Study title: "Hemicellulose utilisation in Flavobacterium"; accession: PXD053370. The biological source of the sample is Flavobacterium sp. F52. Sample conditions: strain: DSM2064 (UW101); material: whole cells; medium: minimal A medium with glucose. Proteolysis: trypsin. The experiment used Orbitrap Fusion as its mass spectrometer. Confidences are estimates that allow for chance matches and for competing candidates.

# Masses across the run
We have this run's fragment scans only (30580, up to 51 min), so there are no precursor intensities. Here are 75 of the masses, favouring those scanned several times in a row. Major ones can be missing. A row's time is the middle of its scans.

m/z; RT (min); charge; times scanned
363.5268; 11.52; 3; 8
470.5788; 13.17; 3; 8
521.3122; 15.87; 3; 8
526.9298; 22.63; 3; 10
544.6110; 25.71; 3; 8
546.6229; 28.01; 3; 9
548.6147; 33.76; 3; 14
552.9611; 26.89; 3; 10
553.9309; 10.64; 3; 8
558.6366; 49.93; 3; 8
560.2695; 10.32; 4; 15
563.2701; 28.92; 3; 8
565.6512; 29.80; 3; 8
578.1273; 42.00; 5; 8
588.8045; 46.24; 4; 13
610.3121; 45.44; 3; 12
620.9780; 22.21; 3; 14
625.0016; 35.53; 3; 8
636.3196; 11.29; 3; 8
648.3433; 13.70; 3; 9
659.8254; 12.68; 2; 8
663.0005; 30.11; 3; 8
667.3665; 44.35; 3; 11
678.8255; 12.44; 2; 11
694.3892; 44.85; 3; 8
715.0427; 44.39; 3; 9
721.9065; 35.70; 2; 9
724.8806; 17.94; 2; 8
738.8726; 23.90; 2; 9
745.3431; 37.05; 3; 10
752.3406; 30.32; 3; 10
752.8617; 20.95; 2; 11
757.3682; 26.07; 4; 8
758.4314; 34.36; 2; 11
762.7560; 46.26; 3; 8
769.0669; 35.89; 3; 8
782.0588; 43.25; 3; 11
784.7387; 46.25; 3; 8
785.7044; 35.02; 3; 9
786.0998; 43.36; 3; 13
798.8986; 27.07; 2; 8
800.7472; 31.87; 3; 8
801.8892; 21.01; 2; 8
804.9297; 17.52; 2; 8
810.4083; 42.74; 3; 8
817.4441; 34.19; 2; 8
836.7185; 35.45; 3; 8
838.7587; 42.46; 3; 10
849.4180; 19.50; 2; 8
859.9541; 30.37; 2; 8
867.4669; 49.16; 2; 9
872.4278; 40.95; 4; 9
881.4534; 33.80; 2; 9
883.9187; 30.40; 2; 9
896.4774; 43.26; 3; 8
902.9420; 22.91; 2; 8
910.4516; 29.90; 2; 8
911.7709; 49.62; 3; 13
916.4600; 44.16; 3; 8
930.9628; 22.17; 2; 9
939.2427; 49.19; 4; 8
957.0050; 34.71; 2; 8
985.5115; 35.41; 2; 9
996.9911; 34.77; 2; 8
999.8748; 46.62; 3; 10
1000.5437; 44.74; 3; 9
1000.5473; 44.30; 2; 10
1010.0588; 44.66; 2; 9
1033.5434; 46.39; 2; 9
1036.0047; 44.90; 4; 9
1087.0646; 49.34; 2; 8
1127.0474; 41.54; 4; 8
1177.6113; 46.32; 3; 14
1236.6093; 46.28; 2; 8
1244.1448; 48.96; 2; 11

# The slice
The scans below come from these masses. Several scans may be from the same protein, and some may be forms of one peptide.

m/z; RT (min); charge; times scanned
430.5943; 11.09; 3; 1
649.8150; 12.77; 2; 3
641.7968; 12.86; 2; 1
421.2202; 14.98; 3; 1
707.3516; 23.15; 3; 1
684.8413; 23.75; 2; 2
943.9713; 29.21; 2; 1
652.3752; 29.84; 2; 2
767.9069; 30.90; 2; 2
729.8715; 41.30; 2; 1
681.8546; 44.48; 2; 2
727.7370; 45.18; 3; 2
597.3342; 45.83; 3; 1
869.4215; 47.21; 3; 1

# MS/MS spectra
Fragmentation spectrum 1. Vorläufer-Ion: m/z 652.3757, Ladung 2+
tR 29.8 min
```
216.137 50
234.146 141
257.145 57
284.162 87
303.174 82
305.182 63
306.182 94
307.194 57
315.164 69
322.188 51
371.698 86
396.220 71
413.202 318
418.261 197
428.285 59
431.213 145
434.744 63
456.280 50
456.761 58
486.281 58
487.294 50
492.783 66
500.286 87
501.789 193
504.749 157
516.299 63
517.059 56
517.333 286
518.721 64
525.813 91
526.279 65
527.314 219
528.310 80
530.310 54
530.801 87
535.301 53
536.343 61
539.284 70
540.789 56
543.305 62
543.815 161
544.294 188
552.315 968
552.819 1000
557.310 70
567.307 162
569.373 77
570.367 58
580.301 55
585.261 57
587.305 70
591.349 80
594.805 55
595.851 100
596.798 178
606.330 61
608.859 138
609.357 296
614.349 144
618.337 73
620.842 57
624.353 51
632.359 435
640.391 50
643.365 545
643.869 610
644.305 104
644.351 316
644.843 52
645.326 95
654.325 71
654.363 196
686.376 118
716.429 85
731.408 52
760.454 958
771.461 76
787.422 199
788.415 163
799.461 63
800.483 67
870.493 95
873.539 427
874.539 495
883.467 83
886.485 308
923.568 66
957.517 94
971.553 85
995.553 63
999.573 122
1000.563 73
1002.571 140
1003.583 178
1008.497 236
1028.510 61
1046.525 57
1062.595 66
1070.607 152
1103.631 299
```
Candidate sequences:
#1 SITELISIQTAK (good, 90%)
Marked peaks: b3-H2O (284.162) | b4-H2O (413.202) | b4 (431.213) | y9-H2O(2+) (492.783) | y9(2+) (501.789) | a5 (516.299) | b5-H2O (526.279) | y5-NH3 (543.305) | b5 (544.294) | y10(2+) (552.315) | y10(2+) 13C (552.819) | y11(2+) (608.859) | precursor-H2O(2+) (643.365) | precursor-NH3(2+) (643.869) | y7 (760.454) | y8 (873.539) | y9 (1002.571) | y10 (1103.631)
Looks chimeric with: DKFEHLLYLK [z=2] - y4 (536.343) | b7 (883.467) | b8 (1046.525) | y8 (1062.595)

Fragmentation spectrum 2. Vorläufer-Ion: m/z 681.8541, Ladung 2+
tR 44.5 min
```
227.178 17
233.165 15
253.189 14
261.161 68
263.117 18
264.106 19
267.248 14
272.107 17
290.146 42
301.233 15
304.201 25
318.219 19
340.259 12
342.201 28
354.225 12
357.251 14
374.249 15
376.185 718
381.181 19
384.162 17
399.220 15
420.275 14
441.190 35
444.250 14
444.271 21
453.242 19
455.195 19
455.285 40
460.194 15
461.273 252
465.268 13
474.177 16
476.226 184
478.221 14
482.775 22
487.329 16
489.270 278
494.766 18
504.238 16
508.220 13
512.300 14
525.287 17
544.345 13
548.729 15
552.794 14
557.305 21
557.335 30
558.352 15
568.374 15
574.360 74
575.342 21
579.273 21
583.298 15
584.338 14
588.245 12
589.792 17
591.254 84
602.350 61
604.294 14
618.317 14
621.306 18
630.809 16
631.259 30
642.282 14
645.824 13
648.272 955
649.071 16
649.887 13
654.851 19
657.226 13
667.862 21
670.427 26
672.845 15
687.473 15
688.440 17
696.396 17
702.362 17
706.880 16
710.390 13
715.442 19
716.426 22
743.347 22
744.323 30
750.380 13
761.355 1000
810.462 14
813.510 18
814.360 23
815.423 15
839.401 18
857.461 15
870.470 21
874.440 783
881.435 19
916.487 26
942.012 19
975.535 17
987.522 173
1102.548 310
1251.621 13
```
Candidate sequences:
#1 LFDILIGDWDR (fair, 70%)
#2 LFDILLGDWDR (speculative, 25%)
These differ only by I and L, which have the same mass.
Marked peaks, assuming the first: a2 (233.165) | b2 (261.161) | y2 (290.146) | int. ILI (340.259) | int. DIL (342.201) | b3 (376.185) | y6(2+) (381.181) | int. LIGD (399.220) | int. DILI (455.285) | a4 (461.273) | y3 (476.226) | b4 (489.270) | a5 (574.360) | b5-H2O (584.338) | y4 (591.254) | b5 (602.350) | y5 (648.272) | precursor-H2O(2+) (672.845) | b6 (715.442) | y6-H2O (743.347) | y6-NH3 (744.323) | y6 (761.355) | y7 (874.440) | y8 (987.522) | y9 (1102.548)

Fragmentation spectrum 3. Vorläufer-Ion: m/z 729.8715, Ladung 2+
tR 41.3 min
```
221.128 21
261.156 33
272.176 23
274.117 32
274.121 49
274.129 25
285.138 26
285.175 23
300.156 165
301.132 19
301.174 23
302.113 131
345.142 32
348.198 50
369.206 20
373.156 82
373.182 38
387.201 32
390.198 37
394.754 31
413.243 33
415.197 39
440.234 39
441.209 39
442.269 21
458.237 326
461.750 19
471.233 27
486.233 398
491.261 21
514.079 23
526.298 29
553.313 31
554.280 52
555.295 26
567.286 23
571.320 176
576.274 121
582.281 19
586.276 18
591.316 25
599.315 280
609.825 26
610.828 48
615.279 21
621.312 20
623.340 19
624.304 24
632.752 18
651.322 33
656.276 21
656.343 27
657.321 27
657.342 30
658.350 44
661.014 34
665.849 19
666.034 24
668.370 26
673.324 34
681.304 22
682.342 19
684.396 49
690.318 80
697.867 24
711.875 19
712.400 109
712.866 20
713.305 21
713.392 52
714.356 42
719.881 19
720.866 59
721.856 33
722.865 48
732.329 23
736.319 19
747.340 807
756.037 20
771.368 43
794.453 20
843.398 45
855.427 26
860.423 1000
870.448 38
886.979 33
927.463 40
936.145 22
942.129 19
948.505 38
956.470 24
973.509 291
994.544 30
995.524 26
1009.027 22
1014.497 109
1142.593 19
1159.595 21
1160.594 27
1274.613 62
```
Candidate sequences:
#1 IADWIIGNWENK (firm, 99%)
Marked peaks: y2 (261.156) | int. DW-CO (274.117) | b3 (300.156) | int. DW (302.113) | y3 (390.198) | int. DWI (415.197) | a4 (458.237) | int. IGNW (471.233) | b4 (486.233) | a5 (571.320) | y4 (576.274) | b5 (599.315) | y11(2+) (673.324) | y5 (690.318) | b6 (712.400) | precursor-H2O(2+) (720.866) | y6 (747.340) | y7-NH3 (843.398) | y7 (860.423) | y8-NH3 (956.470) | y8 (973.509) | y9 (1159.595) | y9 13C (1160.594) | y10 (1274.613)

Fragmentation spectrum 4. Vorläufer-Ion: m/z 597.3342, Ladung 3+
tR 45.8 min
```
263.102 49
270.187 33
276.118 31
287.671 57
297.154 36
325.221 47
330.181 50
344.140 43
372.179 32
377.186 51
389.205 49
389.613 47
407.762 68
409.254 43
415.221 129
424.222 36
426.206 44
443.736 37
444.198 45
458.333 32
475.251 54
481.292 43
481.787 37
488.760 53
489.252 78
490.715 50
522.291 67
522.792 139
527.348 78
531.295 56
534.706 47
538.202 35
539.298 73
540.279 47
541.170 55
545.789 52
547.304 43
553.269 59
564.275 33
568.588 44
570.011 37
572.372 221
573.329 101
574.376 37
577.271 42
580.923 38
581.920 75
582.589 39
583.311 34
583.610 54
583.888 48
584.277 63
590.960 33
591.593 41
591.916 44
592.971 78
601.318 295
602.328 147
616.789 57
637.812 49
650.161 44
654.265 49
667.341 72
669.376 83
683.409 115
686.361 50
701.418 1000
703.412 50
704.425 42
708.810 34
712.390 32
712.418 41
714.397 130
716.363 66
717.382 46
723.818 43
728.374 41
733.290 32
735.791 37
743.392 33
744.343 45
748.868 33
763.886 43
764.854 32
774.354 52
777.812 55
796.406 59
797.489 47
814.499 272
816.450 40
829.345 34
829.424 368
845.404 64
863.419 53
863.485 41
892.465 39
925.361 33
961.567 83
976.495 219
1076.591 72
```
Candidate sequences:
#1 TKEELIDFIENVVLK (firm, 99%)
Marked peaks: int. DF (263.102) | y7(2+) (407.762) | b7(2+) (415.221) | y4 (458.333) | y8(2+) (481.292) | b8(2+) (488.760) | y5 (572.372) | b5-H2O (583.311) | b5 (601.318) | y6-H2O (683.409) | y6 (701.418) | b6 (714.397) | b12(2+) (716.363) | y7-NH3 (797.489) | y7 (814.499) | b7 (829.424) | y8 (961.567) | b8 (976.495) | y9 (1076.591)

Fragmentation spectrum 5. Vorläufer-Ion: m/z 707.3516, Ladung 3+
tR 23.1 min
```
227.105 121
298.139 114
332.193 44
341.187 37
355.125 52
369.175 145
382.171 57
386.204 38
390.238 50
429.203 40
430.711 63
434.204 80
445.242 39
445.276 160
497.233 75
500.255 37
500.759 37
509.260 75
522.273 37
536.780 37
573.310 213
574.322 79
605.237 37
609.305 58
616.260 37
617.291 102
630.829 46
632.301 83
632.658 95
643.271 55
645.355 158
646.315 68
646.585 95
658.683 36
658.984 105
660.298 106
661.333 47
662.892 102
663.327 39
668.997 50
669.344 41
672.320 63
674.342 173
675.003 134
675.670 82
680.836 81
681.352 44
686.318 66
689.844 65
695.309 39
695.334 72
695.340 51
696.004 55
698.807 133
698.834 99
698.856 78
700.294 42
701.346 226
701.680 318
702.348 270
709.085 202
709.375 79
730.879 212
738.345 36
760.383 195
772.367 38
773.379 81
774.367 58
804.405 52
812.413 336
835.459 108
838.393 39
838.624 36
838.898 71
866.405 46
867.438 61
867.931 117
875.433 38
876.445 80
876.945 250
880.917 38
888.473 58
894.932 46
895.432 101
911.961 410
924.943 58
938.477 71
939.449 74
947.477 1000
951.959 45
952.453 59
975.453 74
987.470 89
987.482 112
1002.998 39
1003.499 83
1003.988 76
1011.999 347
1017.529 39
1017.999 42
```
Candidate sequences: unknown

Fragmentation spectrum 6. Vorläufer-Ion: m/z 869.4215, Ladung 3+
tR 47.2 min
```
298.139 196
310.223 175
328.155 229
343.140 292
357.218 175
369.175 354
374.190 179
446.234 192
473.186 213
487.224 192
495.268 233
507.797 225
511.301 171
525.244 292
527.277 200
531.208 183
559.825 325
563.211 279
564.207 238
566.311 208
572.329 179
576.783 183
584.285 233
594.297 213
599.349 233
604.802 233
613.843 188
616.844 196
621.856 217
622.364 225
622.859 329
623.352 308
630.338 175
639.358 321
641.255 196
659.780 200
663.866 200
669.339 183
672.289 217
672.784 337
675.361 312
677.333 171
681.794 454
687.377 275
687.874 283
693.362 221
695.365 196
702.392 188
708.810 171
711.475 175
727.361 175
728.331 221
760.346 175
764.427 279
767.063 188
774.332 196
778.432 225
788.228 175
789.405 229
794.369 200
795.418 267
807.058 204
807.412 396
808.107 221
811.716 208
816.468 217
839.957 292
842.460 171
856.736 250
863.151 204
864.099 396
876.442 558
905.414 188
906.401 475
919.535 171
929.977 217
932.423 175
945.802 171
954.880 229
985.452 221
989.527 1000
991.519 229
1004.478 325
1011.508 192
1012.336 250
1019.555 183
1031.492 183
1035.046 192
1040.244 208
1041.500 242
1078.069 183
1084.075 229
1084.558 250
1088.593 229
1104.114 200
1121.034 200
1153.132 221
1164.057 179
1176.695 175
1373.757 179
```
Candidate sequences:
#1 GVPAEALGGFADMMNGVISNLSQEAK (good, 90%)
Marked peaks: y9(2+) (495.268) | y12(2+) (630.338) | y6 (675.361) | b8 (695.365) | y7 (789.405) | y8 (876.442) | y9 (989.527) | y20(2+) (1041.500) | y10 (1088.593)

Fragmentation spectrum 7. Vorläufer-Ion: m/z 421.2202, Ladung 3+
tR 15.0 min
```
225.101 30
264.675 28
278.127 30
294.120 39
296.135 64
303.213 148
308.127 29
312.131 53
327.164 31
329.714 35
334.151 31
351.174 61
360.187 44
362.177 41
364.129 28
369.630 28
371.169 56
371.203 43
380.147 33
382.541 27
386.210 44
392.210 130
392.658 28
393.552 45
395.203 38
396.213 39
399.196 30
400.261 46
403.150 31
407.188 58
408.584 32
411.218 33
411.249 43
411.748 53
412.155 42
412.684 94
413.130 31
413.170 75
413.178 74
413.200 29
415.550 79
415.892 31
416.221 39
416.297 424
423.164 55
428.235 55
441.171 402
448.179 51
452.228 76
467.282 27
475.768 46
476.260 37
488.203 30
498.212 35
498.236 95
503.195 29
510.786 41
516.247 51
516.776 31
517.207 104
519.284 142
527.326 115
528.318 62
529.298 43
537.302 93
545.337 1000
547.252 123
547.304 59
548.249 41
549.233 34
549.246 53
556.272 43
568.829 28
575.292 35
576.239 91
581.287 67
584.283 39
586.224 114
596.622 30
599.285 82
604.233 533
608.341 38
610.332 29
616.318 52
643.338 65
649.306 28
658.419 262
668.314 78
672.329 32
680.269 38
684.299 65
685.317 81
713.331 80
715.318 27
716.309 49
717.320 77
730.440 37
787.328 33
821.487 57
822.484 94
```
Candidate sequences:
#1 SHSEYIELKR (firm, 99%)
Marked peaks: b2 (225.101) | b3-H2O (294.120) | y2 (303.213) | b3 (312.131) | y5(2+) (329.714) | int. SEY (380.147) | y9(3+) (392.210) | y6(2+) (411.249) | a4 (413.178) | precursor-NH3(3+) (415.550) | y3 (416.297) | b4-H2O (423.164) | b4 (441.171) | y7(2+) (475.768) | int. HSEY (517.207) | y8(2+) (519.284) | y4-H2O (527.326) | y4-NH3 (528.318) | y4 (545.337) | a5 (576.239) | b5-H2O (586.224) | b5 (604.233) | y5 (658.419) | b6 (717.320) | y6 (821.487)

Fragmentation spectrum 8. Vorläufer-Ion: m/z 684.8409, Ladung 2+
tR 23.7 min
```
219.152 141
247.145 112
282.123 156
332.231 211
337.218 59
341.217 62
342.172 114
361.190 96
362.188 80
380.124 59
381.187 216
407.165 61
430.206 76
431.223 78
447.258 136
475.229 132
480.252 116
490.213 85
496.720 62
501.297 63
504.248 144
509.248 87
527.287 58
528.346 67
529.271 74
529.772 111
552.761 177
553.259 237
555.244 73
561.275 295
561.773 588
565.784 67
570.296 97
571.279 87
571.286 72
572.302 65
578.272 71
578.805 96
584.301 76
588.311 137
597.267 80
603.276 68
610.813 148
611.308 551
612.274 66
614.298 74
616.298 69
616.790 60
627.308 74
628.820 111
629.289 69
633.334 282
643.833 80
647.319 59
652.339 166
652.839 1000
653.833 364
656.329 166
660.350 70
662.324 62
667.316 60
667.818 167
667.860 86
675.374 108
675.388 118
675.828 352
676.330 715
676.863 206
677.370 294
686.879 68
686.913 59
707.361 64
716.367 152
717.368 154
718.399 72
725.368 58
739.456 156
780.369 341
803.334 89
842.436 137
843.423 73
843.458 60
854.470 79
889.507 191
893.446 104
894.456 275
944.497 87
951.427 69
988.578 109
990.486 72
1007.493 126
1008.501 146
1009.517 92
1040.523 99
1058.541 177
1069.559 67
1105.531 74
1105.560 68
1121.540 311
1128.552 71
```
Candidate sequences: unknown
Several fragments fit a peptide of similar m/z: FVNNLM(+15.99)WDGKK [z=2] - b2 (247.145) | y3 (332.231) | b3 (361.190) | y4 (447.258) | b4 (475.229) | b5 (588.311) | y5 (633.334) | y6 (780.369) | y8 (1007.493) | y9 (1121.540)

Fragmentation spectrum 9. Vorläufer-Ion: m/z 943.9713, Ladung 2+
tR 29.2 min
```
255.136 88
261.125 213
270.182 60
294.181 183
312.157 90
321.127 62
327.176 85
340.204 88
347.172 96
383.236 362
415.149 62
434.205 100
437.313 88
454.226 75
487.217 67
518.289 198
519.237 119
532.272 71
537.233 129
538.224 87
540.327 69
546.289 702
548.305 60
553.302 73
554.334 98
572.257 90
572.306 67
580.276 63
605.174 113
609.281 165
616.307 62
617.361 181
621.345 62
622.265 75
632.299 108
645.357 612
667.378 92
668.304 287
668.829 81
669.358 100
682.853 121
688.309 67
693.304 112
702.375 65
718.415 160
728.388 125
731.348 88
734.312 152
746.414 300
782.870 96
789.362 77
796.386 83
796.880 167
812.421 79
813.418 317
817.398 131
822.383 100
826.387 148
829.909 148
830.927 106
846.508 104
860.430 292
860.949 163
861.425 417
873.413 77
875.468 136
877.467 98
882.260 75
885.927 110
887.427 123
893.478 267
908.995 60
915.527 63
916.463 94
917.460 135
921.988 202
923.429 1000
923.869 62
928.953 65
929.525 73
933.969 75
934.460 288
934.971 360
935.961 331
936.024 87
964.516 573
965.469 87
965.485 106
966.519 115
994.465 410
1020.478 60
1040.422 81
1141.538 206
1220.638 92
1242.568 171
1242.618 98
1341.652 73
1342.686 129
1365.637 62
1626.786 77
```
Candidate sequences:
#1 (+26.02)-IDKYVTFAPSAPGHDSR (speculative, 30%)
#2 another sequence or form (fair, 70%)
Marked peaks: b2 (255.136) | b3 (383.236) | b4 (546.289) | a5 (617.361) | b5 (645.357) | y6 (668.304) | a6 (718.415) | b6-H2O (728.388) | b6 (746.414) | y8 (826.387) | b7-H2O (875.468) | b7 (893.478) | y9 (923.429) | precursor-H2O(2+) (934.971) | b8 (964.516) | y10 (994.465) | y11 (1141.538) | y12 (1242.568) | y13 (1341.652)

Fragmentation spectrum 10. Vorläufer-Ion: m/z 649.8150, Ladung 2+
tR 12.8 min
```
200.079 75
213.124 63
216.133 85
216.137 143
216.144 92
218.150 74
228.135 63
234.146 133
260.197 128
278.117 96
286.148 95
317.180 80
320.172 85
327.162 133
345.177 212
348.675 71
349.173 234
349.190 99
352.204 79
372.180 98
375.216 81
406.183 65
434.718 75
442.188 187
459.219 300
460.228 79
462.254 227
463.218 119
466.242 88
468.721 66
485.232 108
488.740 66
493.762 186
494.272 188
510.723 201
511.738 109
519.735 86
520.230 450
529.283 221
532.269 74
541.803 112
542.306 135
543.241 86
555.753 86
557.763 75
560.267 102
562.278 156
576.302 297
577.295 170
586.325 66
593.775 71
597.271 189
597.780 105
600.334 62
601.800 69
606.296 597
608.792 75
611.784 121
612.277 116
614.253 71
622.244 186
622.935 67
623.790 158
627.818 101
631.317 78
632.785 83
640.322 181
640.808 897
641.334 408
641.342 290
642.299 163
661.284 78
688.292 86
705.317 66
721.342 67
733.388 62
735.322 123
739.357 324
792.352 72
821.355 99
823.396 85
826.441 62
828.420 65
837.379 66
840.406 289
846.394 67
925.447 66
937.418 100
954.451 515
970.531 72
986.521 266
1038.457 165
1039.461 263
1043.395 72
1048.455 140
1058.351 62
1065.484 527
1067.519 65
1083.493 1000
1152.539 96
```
Candidate sequences:
#1 SKENTYNLDSK (firm, 99%)
Marked peaks: b2 (216.133) | int. NL (228.135) | y2 (234.146) | a3 (317.180) | b3-H2O (327.162) | b3 (345.177) | y3 (349.173) | b4-NH3 (442.188) | b4 (459.219) | y4 (462.254) | y8-H2O(2+) (468.721) | a5 (532.269) | b5-NH3 (543.241) | b5 (560.267) | y5 (576.302) | y10-NH3(2+) (597.780) | y10(2+) (606.296) | precursor-H2O(2+) (640.808) | b6-H2O (705.317) | y6-H2O (721.342) | y6 (739.357) | y7-NH3 (823.396) | b7 (837.379) | y7 (840.406) | y8-NH3 (937.418) | y8 (954.451) | b9-NH3 (1048.455) | b9 (1065.484) | y9 (1083.493)

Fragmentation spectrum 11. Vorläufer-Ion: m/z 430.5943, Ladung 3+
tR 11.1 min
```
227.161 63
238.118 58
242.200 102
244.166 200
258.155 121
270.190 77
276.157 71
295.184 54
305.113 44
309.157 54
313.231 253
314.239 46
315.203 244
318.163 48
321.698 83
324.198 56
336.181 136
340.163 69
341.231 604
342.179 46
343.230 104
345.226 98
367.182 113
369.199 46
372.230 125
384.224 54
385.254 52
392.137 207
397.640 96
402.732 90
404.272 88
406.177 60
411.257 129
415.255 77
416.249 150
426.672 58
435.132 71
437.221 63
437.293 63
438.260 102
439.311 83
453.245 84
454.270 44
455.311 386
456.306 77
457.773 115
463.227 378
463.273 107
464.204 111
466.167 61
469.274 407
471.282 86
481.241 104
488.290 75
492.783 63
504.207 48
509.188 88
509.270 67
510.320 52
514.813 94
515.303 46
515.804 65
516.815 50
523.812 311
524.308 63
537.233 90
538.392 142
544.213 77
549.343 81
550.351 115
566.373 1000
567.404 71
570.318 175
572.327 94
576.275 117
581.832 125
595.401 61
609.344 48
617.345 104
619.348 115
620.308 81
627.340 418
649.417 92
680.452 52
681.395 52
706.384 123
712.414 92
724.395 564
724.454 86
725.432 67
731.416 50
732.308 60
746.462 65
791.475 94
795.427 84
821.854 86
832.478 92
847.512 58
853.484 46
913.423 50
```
Candidate sequences:
#1 RIAPKPGTPGAPK (firm, 99%)
Marked peaks: a2 (242.200) | y2 (244.166) | b2 (270.190) | a3 (313.231) | y3 (315.203) | b3-NH3 (324.198) | b3 (341.231) | y4 (372.230) | int. KPGT (384.224) | b8-NH3(2+) (402.732) | b8(2+) (411.257) | y5 (469.274) | int. PGTPGA (481.241) | b10(2+) (488.290) | b11-H2O(2+) (514.813) | b11-NH3(2+) (515.303) | b11(2+) (523.812) | b5-NH3 (549.343) | b5 (566.373) | y6 (570.318) | b12(2+) (572.327) | y7-H2O (609.344) | y7 (627.340) | y8-H2O (706.384) | y8 (724.395)

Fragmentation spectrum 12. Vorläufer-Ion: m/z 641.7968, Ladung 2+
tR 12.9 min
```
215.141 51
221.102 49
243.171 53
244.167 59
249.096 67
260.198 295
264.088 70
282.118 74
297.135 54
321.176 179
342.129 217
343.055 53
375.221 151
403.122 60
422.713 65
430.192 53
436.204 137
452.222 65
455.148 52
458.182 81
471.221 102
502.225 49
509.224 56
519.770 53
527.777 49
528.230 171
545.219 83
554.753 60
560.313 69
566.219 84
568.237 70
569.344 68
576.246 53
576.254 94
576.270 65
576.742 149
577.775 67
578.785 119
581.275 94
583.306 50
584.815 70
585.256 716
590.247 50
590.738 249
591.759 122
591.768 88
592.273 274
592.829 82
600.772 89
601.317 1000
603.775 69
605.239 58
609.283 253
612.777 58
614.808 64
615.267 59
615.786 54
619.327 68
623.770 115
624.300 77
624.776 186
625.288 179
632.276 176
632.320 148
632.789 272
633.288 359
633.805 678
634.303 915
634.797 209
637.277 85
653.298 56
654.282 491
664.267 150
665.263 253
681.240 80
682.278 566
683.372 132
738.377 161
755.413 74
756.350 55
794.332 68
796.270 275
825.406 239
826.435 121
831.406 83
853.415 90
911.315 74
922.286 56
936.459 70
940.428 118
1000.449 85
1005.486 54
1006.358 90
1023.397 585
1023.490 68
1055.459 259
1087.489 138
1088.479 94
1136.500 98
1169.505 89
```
Candidate sequences:
#1 LNDDSHPEDIK (firm, 99%)
Marked peaks: y2-NH3 (243.171) | y2 (260.198) | int. PED (342.129) | y3 (375.221) | a4 (430.192) | int. DDSH (455.148) | b4 (458.182) | y9(2+) (528.230) | b5 (545.219) | y10-H2O(2+) (576.254) | y10-NH3(2+) (576.742) | y5-H2O (583.306) | y10(2+) (585.256) | y5 (601.317) | precursor-H2O(2+) (632.789) | precursor-NH3(2+) (633.288) | a6 (654.282) | b6-H2O (664.267) | b6 (682.278) | y6 (738.377) | y7 (825.406) | y8 (940.428) | b9-NH3 (1006.358) | b9 (1023.397) | y9 (1055.459) | y10 (1169.505)

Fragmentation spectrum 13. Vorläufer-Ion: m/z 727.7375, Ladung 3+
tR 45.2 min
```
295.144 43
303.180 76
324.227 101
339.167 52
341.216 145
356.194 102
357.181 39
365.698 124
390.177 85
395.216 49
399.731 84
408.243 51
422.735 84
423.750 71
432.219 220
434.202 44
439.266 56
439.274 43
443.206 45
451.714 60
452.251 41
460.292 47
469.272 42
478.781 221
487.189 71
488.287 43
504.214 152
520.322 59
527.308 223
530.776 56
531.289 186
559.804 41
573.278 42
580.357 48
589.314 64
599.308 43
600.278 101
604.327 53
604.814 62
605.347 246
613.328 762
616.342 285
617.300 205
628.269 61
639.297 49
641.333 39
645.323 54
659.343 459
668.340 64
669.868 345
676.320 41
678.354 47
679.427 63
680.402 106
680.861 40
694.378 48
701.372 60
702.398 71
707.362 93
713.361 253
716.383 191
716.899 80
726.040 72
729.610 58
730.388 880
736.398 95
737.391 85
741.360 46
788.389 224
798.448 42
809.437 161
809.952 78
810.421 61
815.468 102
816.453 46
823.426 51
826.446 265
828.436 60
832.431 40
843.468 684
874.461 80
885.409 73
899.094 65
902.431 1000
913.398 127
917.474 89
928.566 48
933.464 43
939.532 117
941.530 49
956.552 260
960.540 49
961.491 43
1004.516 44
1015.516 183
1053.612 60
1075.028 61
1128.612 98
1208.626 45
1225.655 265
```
Candidate sequences:
#1 IINFQNILPLINEQVEQR (firm, 99%)
Marked peaks: y2 (303.180) | int. ILP (324.227) | b3 (341.216) | int. QNI (356.194) | int. NFQ (390.177) | y3 (432.219) | y7-NH3(2+) (443.206) | y7(2+) (451.714) | a4 (460.292) | int. QNIL (469.272) | b4 (488.287) | y4 (531.289) | b5-NH3 (599.308) | y10-H2O(2+) (604.327) | y10-NH3(2+) (604.814) | y10(2+) (613.328) | b5 (616.342) | y5-H2O (641.333) | y5 (659.343) | y11(2+) (669.868) | b6-NH3 (713.361) | b6 (730.388) | y6 (788.389) | b7-NH3 (826.446) | b7 (843.468) | y7-NH3 (885.409) | y7 (902.431) | a8 (928.566) | b8-NH3 (939.532) | b8 (956.552) | y8 (1015.516) | b9 (1053.612) | y9 (1128.612) | y10-NH3 (1208.626) | y10 (1225.655)

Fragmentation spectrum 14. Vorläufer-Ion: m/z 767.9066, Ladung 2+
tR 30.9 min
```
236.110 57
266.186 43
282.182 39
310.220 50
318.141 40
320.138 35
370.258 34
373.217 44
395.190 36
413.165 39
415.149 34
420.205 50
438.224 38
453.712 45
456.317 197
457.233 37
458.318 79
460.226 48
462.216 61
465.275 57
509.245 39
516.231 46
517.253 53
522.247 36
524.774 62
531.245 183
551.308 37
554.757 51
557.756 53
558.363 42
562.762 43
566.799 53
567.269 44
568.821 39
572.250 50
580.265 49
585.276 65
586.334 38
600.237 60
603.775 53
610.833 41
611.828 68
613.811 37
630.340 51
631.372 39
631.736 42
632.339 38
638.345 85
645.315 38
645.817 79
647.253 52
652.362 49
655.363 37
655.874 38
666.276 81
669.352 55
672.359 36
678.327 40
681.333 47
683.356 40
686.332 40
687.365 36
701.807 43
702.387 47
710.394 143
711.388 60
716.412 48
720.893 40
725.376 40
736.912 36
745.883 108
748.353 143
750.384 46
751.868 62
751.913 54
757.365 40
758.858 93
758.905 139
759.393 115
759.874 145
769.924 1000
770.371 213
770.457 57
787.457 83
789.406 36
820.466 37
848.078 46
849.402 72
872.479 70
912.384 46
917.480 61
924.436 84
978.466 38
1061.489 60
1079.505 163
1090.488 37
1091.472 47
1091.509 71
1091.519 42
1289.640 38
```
Candidate sequences:
#1 DRFTLDTETPLVK (firm, 99%)
Marked peaks: y4 (456.317) | b9-H2O(2+) (531.245) | b10-NH3(2+) (580.265) | y11(2+) (632.339) | b11(2+) (645.315) | b12-NH3(2+) (686.332) | y12(2+) (710.394) | b6 (748.353) | precursor-H2O(2+) (758.905) | precursor-NH3(2+) (759.393) | y7 (787.457) | b7 (849.402) | b8 (978.466) | b9-H2O (1061.489) | b9 (1079.505) | b11 (1289.640)

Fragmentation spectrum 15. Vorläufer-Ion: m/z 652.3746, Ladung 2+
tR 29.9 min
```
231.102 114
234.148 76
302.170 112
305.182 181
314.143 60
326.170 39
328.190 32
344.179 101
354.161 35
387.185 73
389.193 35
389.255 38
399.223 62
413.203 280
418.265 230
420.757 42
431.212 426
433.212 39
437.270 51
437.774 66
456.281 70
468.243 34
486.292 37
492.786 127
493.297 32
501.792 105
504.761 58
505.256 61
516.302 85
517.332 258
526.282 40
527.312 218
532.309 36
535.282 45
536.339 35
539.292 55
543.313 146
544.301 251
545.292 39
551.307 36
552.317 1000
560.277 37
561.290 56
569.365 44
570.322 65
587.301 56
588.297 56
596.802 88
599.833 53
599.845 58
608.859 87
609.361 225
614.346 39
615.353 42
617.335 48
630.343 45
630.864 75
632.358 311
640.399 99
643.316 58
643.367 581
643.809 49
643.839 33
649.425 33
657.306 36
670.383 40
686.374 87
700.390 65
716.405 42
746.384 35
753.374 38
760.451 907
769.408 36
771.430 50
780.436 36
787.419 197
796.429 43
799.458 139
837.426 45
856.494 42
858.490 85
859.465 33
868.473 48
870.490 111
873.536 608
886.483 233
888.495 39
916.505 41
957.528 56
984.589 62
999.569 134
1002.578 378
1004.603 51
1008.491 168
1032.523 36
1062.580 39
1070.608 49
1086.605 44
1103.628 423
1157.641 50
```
Same precursor as scan 1 and at about the same time. Shared peaks include that scan's b5, y7, y8, y9, y9(2+), y10, y10(2+) and y11(2+).
Candidate sequences:
#1 SITELISIQTAK (firm, 98%)
Marked peaks: b3 (302.170) | int. ITE-H2O (326.170) | int. ITE (344.179) | b4-H2O (413.203) | b4 (431.212) | y8(2+) (437.270) | y9-H2O(2+) (492.786) | y9(2+) (501.792) | a5 (516.302) | b5-H2O (526.282) | y5-NH3 (543.313) | b5 (544.301) | y10(2+) (552.317) | y11(2+) (608.859) | y6-NH3 (630.343) | precursor-H2O(2+) (643.367) | y7 (760.451) | y8 (873.536) | y9 (1002.578) | b10 (1086.605) | y10 (1103.628) | b11 (1157.641)

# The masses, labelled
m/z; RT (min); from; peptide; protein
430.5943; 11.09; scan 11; RIAPKPGTPGAPK; -
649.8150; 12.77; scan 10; SKENTYNLDSK; Calcineurin-like phosphoesterase (A0ABY0LV87)
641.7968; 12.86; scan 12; LNDDSHPEDIK; -
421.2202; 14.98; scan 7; SHSEYIELKR; -
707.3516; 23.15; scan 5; unknown; -
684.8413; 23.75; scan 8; unknown; -
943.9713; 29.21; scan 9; (+26.02)-IDKYVTFAPSAPGHDSR (only a guess); -
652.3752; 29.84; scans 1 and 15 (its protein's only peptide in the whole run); SITELISIQTAK; crtI (rests on one peptide)
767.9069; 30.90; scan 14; DRFTLDTETPLVK; -
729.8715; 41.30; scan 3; IADWIIGNWENK; -
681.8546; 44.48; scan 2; LFDILIGDWDR (I or L uncertain); Calcineurin-like phosphoesterase (A0ABY0LV87)
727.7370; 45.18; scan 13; IINFQNILPLINEQVEQR; -
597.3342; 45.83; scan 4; TKEELIDFIENVVLK; -
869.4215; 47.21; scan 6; GVPAEALGGFADMMNGVISNLSQEAK; -

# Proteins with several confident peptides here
- Scans 2 and 10: 2 peptides of Calcineurin-like phosphoesterase (SAMN02927916_2954, A0ABY0LV87, Flavobacterium anhuiense). These scans cover residues 614-624 and 865-875 of its 1243 residues.